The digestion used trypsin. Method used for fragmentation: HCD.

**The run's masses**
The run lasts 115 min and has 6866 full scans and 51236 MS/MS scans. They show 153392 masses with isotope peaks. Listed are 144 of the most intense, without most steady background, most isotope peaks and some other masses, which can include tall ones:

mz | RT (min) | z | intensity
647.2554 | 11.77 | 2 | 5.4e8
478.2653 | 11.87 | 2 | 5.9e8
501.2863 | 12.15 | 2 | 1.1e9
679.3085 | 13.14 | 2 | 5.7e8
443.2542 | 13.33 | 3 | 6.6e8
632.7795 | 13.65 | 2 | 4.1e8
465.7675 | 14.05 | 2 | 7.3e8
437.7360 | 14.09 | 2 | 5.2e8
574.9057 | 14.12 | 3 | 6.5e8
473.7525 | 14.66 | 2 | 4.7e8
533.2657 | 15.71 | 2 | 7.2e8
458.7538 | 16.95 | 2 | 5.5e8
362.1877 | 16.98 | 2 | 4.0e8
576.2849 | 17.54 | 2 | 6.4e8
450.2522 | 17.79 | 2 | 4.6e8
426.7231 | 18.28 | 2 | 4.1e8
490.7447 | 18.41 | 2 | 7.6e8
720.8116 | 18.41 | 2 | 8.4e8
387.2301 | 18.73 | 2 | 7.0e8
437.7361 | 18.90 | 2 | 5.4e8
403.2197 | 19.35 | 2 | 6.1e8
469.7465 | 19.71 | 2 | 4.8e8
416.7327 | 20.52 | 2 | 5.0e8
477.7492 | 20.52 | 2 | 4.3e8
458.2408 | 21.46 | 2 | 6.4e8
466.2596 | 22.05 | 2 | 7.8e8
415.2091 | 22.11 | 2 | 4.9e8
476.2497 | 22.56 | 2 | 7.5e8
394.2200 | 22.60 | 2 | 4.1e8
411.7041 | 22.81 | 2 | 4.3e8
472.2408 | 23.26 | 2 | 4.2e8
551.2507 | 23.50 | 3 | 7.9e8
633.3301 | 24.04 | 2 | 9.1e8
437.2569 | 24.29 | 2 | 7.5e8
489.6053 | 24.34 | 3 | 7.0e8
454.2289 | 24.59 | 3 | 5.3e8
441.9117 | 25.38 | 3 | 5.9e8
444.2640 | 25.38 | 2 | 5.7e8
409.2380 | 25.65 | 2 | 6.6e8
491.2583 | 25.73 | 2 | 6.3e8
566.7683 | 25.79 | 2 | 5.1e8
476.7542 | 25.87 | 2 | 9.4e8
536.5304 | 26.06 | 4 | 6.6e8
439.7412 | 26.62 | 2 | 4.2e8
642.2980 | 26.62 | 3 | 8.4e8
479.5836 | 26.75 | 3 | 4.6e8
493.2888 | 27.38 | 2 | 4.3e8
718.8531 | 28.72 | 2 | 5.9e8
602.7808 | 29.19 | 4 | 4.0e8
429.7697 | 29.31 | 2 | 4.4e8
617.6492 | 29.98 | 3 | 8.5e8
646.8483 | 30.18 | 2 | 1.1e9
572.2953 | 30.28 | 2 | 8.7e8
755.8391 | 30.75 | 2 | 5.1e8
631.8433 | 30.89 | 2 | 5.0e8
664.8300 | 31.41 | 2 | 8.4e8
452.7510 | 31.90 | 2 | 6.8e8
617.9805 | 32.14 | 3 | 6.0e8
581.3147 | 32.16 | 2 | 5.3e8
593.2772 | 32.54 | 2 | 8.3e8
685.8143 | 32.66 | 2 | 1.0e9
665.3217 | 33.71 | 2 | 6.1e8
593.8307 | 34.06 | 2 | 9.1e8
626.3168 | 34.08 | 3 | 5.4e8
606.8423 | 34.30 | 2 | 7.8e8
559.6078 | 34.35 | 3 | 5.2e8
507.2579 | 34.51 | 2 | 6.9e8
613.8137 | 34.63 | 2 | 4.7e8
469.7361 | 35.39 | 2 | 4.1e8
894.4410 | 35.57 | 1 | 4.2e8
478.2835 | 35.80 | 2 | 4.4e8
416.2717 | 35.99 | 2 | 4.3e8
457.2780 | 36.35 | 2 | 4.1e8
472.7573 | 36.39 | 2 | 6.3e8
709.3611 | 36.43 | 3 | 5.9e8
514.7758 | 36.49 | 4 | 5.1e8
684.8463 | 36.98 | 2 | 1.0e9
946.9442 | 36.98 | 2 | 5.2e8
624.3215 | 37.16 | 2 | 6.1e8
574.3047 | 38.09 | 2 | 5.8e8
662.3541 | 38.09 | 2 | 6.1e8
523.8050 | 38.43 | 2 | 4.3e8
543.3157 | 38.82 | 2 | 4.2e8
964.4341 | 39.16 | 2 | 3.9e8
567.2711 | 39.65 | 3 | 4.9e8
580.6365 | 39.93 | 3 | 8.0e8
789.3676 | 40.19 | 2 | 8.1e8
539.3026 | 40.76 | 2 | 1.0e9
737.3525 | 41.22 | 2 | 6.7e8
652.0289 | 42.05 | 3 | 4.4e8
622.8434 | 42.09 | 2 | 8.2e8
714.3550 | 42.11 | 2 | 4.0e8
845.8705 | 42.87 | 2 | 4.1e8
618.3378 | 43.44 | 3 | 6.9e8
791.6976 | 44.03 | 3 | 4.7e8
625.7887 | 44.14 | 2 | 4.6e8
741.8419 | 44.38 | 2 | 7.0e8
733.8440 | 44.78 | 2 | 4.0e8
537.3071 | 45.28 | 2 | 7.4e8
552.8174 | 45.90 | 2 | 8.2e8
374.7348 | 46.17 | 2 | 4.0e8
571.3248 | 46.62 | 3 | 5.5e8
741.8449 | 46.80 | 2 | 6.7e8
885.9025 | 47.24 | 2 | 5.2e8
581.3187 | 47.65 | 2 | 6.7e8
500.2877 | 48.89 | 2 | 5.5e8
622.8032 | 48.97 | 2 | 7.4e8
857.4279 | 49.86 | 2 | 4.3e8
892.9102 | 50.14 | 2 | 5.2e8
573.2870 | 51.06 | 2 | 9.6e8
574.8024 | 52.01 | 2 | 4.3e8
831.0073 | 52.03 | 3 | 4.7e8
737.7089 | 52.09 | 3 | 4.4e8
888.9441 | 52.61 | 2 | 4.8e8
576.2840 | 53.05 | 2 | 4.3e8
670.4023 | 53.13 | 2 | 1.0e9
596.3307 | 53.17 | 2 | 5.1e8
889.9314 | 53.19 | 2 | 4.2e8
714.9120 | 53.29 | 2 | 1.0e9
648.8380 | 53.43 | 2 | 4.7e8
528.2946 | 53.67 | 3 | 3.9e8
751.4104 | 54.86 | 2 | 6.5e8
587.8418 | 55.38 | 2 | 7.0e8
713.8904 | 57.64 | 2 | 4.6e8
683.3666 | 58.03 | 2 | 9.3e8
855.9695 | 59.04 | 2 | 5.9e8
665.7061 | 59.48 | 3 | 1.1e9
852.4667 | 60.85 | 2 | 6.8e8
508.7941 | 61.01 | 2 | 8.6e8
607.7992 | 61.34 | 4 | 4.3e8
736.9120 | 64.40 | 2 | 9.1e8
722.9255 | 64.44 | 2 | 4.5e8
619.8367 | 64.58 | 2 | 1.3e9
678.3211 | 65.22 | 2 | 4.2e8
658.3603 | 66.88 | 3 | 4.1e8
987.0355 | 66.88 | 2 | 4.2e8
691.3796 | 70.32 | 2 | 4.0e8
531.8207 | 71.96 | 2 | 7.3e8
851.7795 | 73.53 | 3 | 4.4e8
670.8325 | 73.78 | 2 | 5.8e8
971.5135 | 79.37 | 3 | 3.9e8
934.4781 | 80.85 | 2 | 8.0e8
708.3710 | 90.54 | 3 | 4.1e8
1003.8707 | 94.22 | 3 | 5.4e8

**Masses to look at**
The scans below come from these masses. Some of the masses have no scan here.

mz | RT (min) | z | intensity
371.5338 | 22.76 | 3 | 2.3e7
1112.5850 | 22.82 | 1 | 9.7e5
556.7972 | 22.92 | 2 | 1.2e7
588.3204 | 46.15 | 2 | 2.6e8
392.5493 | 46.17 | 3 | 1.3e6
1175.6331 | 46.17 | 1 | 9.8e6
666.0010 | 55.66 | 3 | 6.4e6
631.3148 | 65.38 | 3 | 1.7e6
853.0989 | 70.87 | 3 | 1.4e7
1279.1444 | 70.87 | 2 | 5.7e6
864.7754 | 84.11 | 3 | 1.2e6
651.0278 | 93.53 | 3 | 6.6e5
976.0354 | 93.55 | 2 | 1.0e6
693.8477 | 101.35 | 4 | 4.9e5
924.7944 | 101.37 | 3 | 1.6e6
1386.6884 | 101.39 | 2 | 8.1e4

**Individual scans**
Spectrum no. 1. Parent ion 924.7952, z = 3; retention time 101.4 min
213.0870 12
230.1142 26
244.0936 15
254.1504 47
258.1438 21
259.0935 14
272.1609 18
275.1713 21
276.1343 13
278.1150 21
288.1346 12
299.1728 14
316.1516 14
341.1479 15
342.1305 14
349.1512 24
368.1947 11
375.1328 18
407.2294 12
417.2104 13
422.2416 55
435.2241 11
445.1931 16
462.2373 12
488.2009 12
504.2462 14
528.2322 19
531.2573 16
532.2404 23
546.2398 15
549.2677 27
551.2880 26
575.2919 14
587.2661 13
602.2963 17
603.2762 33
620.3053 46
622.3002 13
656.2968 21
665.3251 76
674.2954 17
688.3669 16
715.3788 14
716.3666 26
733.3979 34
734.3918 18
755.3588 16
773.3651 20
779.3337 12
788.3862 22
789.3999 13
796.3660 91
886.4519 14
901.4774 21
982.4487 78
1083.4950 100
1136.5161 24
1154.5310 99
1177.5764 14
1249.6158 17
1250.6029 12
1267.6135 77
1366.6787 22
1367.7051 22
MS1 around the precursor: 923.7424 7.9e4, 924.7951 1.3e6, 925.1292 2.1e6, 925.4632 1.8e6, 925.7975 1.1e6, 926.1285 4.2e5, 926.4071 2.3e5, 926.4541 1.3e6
Leading candidate: ASLYNAISVEETQVLATWMNEFQK
Chance of being right: 99%
Assigned peaks:
- 230.11: TQ internal
- 244.09: NE internal
- 254.15: b3-H2O
- 258.14: y2-NH3
- 259.09: EE internal
- 272.16: b3
- 275.17: y2
- 276.13: FQ internal
- 278.12: YN internal
- 288.13: TW internal
- 299.17: NAI internal
- 316.15: SVE internal
- 349.15: YNA internal
- 375.13: MNE internal
- 407.23: a4
- 417.21: b4-H2O
- 422.24: y3
- 435.22: b4
- 445.19: SVEE internal
- 462.24: LYNA internal
- 488.20: EETQ internal
- 531.26: b5-H2O
- 532.24: b5-NH3
- 549.27: b5
- 551.29: y4
- 602.30: b6-H2O
- 603.28: b6-NH3
- 620.31: b6
- 665.33: y5
- 715.38: b7-H2O
- 716.37: b7-NH3
- 733.40: b7
- 779.33: y6-NH3
- 789.40: y13-H2O++
- 796.37: y6
- 901.48: b9-H2O
- 982.45: y7
- 1083.50: y8
- 1136.52: y9-H2O
- 1154.53: y9
- 1177.58: b11
- 1249.62: y10-H2O
- 1250.60: y10-NH3
- 1267.61: y10
- 1366.68: y11

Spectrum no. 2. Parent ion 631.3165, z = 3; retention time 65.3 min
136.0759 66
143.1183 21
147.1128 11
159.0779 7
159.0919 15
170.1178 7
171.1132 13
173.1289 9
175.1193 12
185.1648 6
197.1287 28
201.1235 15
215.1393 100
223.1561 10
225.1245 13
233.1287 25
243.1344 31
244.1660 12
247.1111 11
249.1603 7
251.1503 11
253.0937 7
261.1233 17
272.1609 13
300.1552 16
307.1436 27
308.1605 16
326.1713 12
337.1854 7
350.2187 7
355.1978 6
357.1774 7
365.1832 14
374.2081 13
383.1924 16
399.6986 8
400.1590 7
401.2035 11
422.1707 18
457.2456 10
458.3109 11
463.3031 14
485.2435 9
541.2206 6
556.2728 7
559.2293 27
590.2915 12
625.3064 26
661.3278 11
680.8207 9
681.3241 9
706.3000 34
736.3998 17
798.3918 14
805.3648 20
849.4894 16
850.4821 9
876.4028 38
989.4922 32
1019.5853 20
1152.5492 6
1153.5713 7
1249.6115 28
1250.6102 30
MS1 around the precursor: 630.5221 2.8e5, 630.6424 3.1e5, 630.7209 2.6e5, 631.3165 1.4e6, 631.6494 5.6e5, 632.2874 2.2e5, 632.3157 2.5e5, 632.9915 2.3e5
Leading candidate: EITGIEPYLAVFHDC(+57.02)K
Chance of being right: 99%
Assigned peaks:
- 136.08: Y immonium
- 143.12: GI-CO internal
- 147.11: y1
- 159.08: TG internal
- 171.11: GI internal
- 215.14: a2
- 225.12: b2-H2O
- 233.13: PY-CO internal
- 243.13: b2
- 253.09: HD internal
- 261.12: PY internal
- 272.16: ITG internal
- 307.14: y2
- 326.17: b3-H2O
- 374.21: PYL internal
- 383.19: b4-H2O
- 400.16: FHD internal
- 401.20: b4
- 422.17: y3
- 541.22: y4-H2O
- 559.23: y4
- 625.31: y10++
- 680.82: y11-H2O++
- 681.32: y11-H2O++ 13C
- 706.30: y5
- 805.36: y6
- 876.40: y7
- 989.49: y8
- 1152.55: y9
- 1249.61: y10
- 1250.61: y10 13C
Likely co-fragmented peptide: LEGLLYDLAVR, 2+, precursor 631.36. Ions: y1 175.12, b3 300.16, y4 458.31, y6 736.40, y7 849.49, y9 1019.59

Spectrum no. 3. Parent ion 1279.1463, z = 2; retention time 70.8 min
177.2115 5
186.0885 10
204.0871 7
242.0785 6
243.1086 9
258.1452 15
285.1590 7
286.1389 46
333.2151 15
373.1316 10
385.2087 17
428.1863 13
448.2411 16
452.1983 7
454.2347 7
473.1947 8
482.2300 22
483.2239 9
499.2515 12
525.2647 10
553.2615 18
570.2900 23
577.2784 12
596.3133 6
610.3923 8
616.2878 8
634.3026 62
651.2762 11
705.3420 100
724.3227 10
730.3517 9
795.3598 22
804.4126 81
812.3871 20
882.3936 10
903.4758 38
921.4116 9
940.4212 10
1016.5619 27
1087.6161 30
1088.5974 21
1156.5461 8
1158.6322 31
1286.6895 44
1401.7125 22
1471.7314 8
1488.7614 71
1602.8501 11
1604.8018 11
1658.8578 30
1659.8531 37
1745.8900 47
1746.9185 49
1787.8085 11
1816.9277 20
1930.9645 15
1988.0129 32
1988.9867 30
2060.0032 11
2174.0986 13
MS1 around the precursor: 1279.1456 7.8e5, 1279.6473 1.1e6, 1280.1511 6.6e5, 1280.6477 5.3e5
Leading candidate: DGLVNAGNASGISDGAAALVVAGEDSVK
Chance of being right: 99%
Assigned peaks:
- 186.09: NA internal
- 243.11: NAG internal
- 258.15: a3
- 286.14: b3
- 333.22: y3
- 385.21: b4
- 448.24: y4
- 482.23: b5-NH3
- 499.25: b5
- 553.26: b6-NH3
- 570.29: b6
- 577.28: y5
- 616.29: y6-H2O
- 634.30: y6
- 705.34: y7
- 724.32: b8-NH3
- 795.36: b9-NH3
- 804.41: y8
- 812.39: b9
- 882.39: b10-NH3
- 903.48: y9
- 1016.56: y10
- 1087.62: y11
- 1156.55: b13
- 1158.63: y12
- 1286.69: y14
- 1401.71: y15
- 1471.73: y16-NH3
- 1488.76: y16
- 1658.86: y18
- 1659.85: y18 13C
- 1745.89: y19
- 1816.93: y20
- 1930.96: y21
- 1988.01: y22

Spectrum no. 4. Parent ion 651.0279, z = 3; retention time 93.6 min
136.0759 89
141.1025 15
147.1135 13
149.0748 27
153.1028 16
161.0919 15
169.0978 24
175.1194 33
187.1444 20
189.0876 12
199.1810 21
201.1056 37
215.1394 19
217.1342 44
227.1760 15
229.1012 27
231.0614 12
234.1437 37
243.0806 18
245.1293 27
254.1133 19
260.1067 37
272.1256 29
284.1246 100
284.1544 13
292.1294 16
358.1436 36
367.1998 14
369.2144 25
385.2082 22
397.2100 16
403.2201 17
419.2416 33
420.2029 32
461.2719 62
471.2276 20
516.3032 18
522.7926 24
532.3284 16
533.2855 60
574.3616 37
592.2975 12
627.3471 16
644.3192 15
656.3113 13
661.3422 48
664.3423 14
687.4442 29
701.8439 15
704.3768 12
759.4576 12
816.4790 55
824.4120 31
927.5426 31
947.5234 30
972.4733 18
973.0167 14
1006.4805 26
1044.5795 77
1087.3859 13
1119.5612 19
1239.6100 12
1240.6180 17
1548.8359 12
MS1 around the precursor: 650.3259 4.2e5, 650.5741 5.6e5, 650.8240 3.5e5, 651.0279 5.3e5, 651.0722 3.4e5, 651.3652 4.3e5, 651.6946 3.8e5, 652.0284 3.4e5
Leading candidate: TSTIIFPFPMEILGGISK
Chance of being right: 99%
Assigned peaks:
- 147.11: y1
- 161.09: a2
- 189.09: b2
- 234.14: y2
- 272.13: b3-H2O
- 358.14: PME internal
- 385.21: b4-H2O
- 403.22: b4
- 461.27: y5
- 471.23: PMEI internal
- 516.30: b5
- 522.79: y10++
- 574.36: y6
- 687.44: y7
- 816.48: y8
- 947.52: y9
- 1044.58: y10
- 1548.84: y14

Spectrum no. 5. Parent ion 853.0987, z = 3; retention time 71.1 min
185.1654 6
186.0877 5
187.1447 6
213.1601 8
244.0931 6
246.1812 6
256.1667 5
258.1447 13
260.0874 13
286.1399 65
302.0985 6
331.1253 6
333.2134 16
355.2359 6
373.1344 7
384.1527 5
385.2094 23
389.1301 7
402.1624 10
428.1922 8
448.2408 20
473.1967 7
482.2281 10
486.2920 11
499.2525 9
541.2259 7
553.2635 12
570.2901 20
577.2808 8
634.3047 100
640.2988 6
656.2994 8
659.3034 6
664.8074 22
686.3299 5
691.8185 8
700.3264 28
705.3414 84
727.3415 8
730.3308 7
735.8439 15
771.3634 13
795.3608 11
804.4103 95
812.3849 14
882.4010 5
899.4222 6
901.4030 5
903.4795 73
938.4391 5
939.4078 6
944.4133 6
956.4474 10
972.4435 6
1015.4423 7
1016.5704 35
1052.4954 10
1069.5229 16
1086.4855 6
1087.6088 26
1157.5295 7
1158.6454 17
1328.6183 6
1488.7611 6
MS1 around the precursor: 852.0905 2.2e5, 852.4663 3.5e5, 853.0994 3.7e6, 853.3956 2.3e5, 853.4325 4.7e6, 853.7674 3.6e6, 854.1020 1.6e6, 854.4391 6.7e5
Same neutral mass as scan 3, at another charge and at about the same time. Recurring here: scan 3's y6, y7, y8, y9, y10, y11, y12 and y16.
Leading candidate: DGLVNAGNASGISDGAAALVVAGEDSVK
Chance of being right: 99%
Assigned peaks:
- 185.17: LV-CO internal
- 186.09: NA internal
- 213.16: LV internal
- 244.09: DGA internal
- 246.18: y2
- 256.17: AAL internal
- 258.14: a3
- 260.09: SDG internal
- 286.14: b3
- 302.10: GED internal
- 331.13: SDGA internal
- 333.21: y3
- 355.24: AALV internal
- 373.13: AGED internal
- 385.21: b4
- 389.13: GEDS internal
- 448.24: y4
- 482.23: b5-NH3
- 499.25: b5
- 553.26: b6-NH3
- 570.29: b6
- 577.28: y5
- 634.30: y6
- 705.34: y7
- 795.36: b9-NH3
- 804.41: y8
- 812.38: b9
- 882.40: b10-NH3
- 899.42: b10
- 903.48: y9
- 938.44: b11-H2O
- 939.41: b11-NH3
- 956.45: b11
- 1016.57: y10
- 1052.50: b12-NH3
- 1069.52: b12
- 1087.61: y11
- 1158.65: y12
- 1328.62: b15
- 1488.76: y16

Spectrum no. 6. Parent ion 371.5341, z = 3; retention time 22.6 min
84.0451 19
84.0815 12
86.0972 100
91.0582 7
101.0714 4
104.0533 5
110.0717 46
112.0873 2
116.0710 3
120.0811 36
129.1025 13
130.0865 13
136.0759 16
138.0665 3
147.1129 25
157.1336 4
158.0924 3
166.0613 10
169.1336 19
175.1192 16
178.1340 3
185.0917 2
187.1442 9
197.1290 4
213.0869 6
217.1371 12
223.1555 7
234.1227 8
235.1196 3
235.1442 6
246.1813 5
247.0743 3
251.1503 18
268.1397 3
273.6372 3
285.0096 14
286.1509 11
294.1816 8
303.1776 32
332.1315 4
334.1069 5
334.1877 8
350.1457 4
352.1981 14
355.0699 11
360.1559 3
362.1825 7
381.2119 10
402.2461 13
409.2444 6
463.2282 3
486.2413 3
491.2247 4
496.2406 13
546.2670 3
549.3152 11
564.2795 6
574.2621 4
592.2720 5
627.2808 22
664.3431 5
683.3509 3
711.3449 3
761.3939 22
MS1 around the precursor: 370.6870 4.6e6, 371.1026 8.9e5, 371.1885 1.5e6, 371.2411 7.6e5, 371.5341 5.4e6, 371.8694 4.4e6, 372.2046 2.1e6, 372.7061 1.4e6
Leading candidate: TLHPDFVQR
Chance of being right: 99%
Assigned peaks:
- 84.05: Q-NH3 immonium
- 86.10: L/I immonium
- 101.07: Q immonium
- 110.07: H immonium
- 112.09: R-NH3 immonium
- 120.08: F immonium
- 158.09: y1-NH3
- 175.12: y1
- 185.09: PD-CO internal
- 187.14: a2
- 197.13: b2-H2O
- 213.09: PD internal
- 223.16: LH-CO internal
- 235.12: HP internal
- 251.15: LH internal
- 273.64: b5-H2O++
- 286.15: y2-NH3
- 303.18: y2
- 334.19: b3-H2O
- 350.15: HPD internal
- 352.20: b3
- 360.16: PDF internal
- 402.25: y3
- 463.23: LHPD internal
- 546.27: b5-H2O
- 549.32: y4
- 564.28: b5
- 664.34: y5
- 683.35: a6
- 711.34: b6
- 761.39: y6

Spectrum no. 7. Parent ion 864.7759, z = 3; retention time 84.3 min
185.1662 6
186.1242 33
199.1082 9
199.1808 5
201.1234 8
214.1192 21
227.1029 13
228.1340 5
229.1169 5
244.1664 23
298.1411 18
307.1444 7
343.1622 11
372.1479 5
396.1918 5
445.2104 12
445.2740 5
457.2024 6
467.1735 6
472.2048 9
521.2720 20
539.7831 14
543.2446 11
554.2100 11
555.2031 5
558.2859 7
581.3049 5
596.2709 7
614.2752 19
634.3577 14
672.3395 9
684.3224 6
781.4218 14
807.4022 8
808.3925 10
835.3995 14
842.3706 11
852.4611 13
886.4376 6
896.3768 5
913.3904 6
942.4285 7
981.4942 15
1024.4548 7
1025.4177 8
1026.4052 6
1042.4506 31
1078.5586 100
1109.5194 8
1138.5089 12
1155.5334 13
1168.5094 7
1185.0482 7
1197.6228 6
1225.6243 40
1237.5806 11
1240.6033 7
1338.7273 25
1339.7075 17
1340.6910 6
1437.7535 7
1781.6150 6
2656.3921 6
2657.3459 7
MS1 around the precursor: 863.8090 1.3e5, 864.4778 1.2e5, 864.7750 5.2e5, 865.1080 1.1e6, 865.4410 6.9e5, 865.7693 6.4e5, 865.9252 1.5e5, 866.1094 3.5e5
Leading candidate: NVEEAAGNGAELVLFPEAFIGGYPK
Chance of being right: 99%
Assigned peaks:
- 186.12: a2
- 199.11: PE-CO internal
- 201.12: VE-CO internal
- 214.12: b2
- 227.10: PE internal
- 228.13: IGG internal
- 229.12: VE internal
- 244.17: y2
- 298.14: PEA internal
- 343.16: b3
- 445.21: FPEA internal
- 472.20: b4
- 521.27: y5
- 539.78: y10++
- 543.24: b5
- 596.27: b6-H2O
- 614.28: b6
- 634.36: y6
- 781.42: y7
- 842.37: b9
- 852.46: y8
- 896.38: b10-NH3
- 913.39: b10
- 981.49: y9
- 1025.42: b11-NH3
- 1042.45: b11
- 1078.56: y10
- 1138.51: b12-NH3
- 1155.53: b12
- 1225.62: y11
- 1237.58: b13-NH3
- 1338.73: y12

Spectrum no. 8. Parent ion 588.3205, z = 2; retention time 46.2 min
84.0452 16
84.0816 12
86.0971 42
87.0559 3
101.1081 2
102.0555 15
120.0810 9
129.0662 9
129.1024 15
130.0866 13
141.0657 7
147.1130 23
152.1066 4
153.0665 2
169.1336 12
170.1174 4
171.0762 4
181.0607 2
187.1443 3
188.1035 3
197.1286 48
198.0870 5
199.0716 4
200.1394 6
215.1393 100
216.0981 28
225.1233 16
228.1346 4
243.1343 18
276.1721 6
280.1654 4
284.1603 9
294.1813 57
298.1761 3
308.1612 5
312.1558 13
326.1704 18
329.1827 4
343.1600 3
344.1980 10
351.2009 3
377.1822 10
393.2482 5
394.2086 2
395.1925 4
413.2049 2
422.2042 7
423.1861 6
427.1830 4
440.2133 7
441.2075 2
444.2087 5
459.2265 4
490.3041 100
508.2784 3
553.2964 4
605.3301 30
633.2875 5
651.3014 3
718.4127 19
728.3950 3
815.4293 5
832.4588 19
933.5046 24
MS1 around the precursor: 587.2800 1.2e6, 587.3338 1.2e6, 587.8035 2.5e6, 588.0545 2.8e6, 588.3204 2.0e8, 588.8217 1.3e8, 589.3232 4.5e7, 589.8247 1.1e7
Leading candidate: ELTNIDPVFK
Chance of being right: 99%
Assigned peaks:
- 84.05: E-H2O immonium
- 84.08: K-NH3 immonium
- 86.10: L/I immonium
- 87.06: N immonium
- 101.11: K immonium
- 102.06: a1
- 120.08: F immonium
- 129.10: y1-H2O
- 130.09: y1-NH3
- 147.11: y1
- 169.13: PV-CO internal
- 188.10: TN-CO internal
- 197.13: PV internal
- 198.09: TN-H2O internal
- 200.14: NI-CO internal
- 215.14: a2
- 216.10: TN internal
- 225.12: b2-H2O
- 228.13: NI internal
- 243.13: b2
- 276.17: y2-H2O
- 294.18: y2
- 312.16: DPV internal
- 326.17: b3-H2O
- 329.18: LTN internal
- 343.16: NID internal
- 344.20: PVF internal
- 351.20: y6-NH3++
- 393.25: y3
- 440.21: b4-H2O
- 444.21: TNID internal
- 459.23: DPVF internal
- 490.30: y4
- 553.30: b5-H2O
- 605.33: y5
- 718.41: y6
- 815.43: y7-NH3
- 832.46: y7
- 933.50: y8

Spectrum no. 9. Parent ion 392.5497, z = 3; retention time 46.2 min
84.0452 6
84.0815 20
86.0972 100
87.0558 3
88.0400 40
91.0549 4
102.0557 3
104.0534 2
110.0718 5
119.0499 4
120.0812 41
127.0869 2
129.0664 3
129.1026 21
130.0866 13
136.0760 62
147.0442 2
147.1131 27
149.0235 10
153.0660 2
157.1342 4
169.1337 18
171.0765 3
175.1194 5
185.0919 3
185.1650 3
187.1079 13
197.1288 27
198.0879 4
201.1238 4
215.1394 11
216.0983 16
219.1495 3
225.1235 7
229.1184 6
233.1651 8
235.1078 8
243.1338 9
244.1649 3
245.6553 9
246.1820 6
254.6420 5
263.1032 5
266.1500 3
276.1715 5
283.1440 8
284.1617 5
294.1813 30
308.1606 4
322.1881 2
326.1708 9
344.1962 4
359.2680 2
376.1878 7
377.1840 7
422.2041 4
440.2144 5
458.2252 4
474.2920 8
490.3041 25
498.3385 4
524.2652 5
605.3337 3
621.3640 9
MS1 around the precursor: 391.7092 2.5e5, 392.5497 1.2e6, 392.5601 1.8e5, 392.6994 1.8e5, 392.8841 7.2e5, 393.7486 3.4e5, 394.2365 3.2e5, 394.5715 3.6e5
The same neutral mass as scan 8, in a different charge state and at about the same time. The peaks in common include scan 8's b2, y1, y2, y4 and y5.
Leading candidate: ELTNIDPVFK
Chance of being right: 99%
Assigned peaks:
- 84.05: E-H2O immonium
- 84.08: K-NH3 immonium
- 86.10: L/I immonium
- 87.06: N immonium
- 88.04: D immonium
- 102.06: a1
- 120.08: F immonium
- 129.10: y1-H2O
- 130.09: y1-NH3
- 147.11: y1
- 197.13: y3++
- 198.09: TN-H2O internal
- 201.12: ID-CO internal
- 215.14: a2
- 216.10: TN internal
- 225.12: b2-H2O
- 229.12: ID internal
- 243.13: b2
- 245.66: y4++
- 276.17: y2-H2O
- 294.18: y2
- 326.17: b3-H2O
- 344.20: PVF internal
- 440.21: b4-H2O
- 458.23: b4
- 490.30: y4
- 605.33: y5

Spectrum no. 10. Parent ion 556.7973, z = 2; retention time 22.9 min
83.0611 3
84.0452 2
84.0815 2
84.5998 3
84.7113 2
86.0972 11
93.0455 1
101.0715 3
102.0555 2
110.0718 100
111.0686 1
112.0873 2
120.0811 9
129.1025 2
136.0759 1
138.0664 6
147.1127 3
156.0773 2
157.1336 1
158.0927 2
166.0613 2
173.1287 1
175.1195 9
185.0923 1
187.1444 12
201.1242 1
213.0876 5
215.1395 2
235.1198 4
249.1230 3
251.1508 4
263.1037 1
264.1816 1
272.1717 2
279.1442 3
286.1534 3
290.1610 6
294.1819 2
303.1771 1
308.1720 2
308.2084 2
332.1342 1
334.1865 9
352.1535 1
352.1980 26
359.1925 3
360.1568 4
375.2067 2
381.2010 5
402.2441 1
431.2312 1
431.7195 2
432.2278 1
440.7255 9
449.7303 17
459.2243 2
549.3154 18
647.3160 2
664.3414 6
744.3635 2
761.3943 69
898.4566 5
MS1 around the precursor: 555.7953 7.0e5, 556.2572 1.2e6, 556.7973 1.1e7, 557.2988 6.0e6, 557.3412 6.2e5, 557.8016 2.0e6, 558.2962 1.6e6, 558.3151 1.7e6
Same neutral mass as scan 6, at another charge and at about the same time. Shared peaks include that scan's b3, y1, y2, y3, y4, y5 and y6.
Leading candidate: TLHPDFVQR
Chance of being right: 99%
Assigned peaks:
- 84.05: Q-NH3 immonium
- 86.10: L/I immonium
- 101.07: Q immonium
- 110.07: H immonium
- 112.09: R-NH3 immonium
- 120.08: F immonium
- 158.09: y1-NH3
- 175.12: y1
- 185.09: PD-CO internal
- 187.14: a2
- 213.09: PD internal
- 215.14: b2
- 235.12: HP internal
- 251.15: LH internal
- 263.10: DF internal
- 286.15: y2-NH3
- 303.18: y2
- 334.19: b3-H2O
- 352.20: b3
- 360.16: PDF internal
- 381.20: y6++
- 402.24: y3
- 440.73: y7-H2O++
- 449.73: y7++
- 459.22: PDFV internal
- 549.32: y4
- 647.32: y5-NH3
- 664.34: y5
- 744.36: y6-NH3
- 761.39: y6
- 898.46: y7

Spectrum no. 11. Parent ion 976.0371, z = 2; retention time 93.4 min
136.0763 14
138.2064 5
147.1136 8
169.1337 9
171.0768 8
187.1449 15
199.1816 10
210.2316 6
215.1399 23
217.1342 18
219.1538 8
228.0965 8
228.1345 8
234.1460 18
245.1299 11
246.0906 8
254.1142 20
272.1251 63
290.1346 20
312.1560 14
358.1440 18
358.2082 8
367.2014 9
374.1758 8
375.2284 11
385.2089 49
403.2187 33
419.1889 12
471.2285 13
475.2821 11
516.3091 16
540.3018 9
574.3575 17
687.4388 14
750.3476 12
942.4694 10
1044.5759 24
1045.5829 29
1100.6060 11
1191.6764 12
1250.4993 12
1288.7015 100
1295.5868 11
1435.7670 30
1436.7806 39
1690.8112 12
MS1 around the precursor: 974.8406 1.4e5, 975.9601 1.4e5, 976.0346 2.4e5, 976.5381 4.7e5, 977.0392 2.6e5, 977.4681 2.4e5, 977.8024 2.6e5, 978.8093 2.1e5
The same neutral mass as scan 4, in a different charge state and at about the same time. Recurring here: scan 4's b4, b5, y1, y2, y6, y7 and y10.
Leading candidate: TSTIIFPFPMEILGGISK
Chance of being right: 99%
Assigned peaks:
- 147.11: y1
- 171.08: b2-H2O
- 187.14: TI-CO internal
- 215.14: TI internal
- 217.13: FP-CO internal
- 228.13: LGG internal
- 234.15: y2
- 245.13: FP internal
- 272.13: b3-H2O
- 290.13: b3
- 358.14: PME internal
- 374.18: MEI internal
- 385.21: b4-H2O
- 403.22: b4
- 471.23: PMEI internal
- 516.31: b5
- 574.36: y6
- 687.44: y7
- 1044.58: y10
- 1045.58: y10 13C
- 1288.70: y12
- 1435.77: y13
- 1436.78: y13 13C

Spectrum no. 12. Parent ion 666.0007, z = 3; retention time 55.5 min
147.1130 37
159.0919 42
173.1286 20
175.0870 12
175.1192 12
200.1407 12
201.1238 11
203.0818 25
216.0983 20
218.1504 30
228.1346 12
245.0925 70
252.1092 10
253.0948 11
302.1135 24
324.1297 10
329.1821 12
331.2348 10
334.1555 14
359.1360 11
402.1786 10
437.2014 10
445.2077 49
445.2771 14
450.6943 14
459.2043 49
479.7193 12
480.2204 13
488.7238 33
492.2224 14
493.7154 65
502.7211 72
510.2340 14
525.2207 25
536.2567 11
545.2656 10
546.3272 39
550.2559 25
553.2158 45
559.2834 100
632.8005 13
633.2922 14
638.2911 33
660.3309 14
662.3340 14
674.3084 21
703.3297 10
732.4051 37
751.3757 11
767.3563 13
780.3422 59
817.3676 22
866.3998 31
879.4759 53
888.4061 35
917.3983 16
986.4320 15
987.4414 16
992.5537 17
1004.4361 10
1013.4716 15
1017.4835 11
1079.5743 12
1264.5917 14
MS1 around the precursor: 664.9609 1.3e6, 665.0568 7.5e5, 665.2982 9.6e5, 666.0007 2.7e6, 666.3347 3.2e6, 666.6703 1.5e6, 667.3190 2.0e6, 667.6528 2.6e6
Leading candidate: FN(-17.03)GGGHINHSIFWTNLAK
Chance of being right: 70%
Close rivals: none of these 30%
Assigned peaks:
- 147.11: y1
- 159.09: W immonium
- 200.14: y2-H2O
- 201.12: y2-NH3
- 216.10: TN internal
- 218.15: y2
- 228.13: IN internal
- 245.09: b2
- 252.11: NH internal
- 302.11: b3
- 329.18: TNL internal
- 331.23: y3
- 334.16: FW internal
- 359.14: b4
- 402.18: WTN internal
- 445.28: y4
- 450.69: b9-NH3++
- 459.20: b9++
- 493.72: b10-H2O++
- 502.72: b10++
- 525.22: a6
- 546.33: y5
- 550.26: b11-H2O++
- 553.22: b6
- 632.80: b12++
- 660.33: precursor-NH3+++
- 732.41: y6
- 767.36: b14-H2O++
- 780.34: b8
- 879.48: y7
- 917.40: b9
- 986.43: b10-H2O
- 987.44: b10-H2O 13C
- 992.55: y8
- 1004.44: b10
- 1264.59: b12

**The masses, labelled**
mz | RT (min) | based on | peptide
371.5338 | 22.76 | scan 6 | TLHPDFVQR
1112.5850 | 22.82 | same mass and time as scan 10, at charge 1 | TLHPDFVQR
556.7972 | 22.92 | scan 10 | TLHPDFVQR
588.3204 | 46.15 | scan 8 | ELTNIDPVFK
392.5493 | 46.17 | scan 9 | ELTNIDPVFK
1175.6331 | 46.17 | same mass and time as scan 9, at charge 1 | ELTNIDPVFK
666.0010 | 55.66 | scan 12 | FN(-17.03)GGGHINHSIFWTNLAK (uncertain)
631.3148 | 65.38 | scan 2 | EITGIEPYLAVFHDC(+57.02)K
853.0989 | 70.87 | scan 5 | DGLVNAGNASGISDGAAALVVAGEDSVK
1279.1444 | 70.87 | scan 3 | DGLVNAGNASGISDGAAALVVAGEDSVK
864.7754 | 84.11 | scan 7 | NVEEAAGNGAELVLFPEAFIGGYPK
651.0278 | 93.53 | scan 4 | TSTIIFPFPMEILGGISK
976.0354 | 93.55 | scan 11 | TSTIIFPFPMEILGGISK
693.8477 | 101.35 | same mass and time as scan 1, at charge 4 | ASLYNAISVEETQVLATWMNEFQK
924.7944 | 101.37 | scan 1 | ASLYNAISVEETQVLATWMNEFQK
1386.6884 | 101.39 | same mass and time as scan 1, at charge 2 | ASLYNAISVEETQVLATWMNEFQK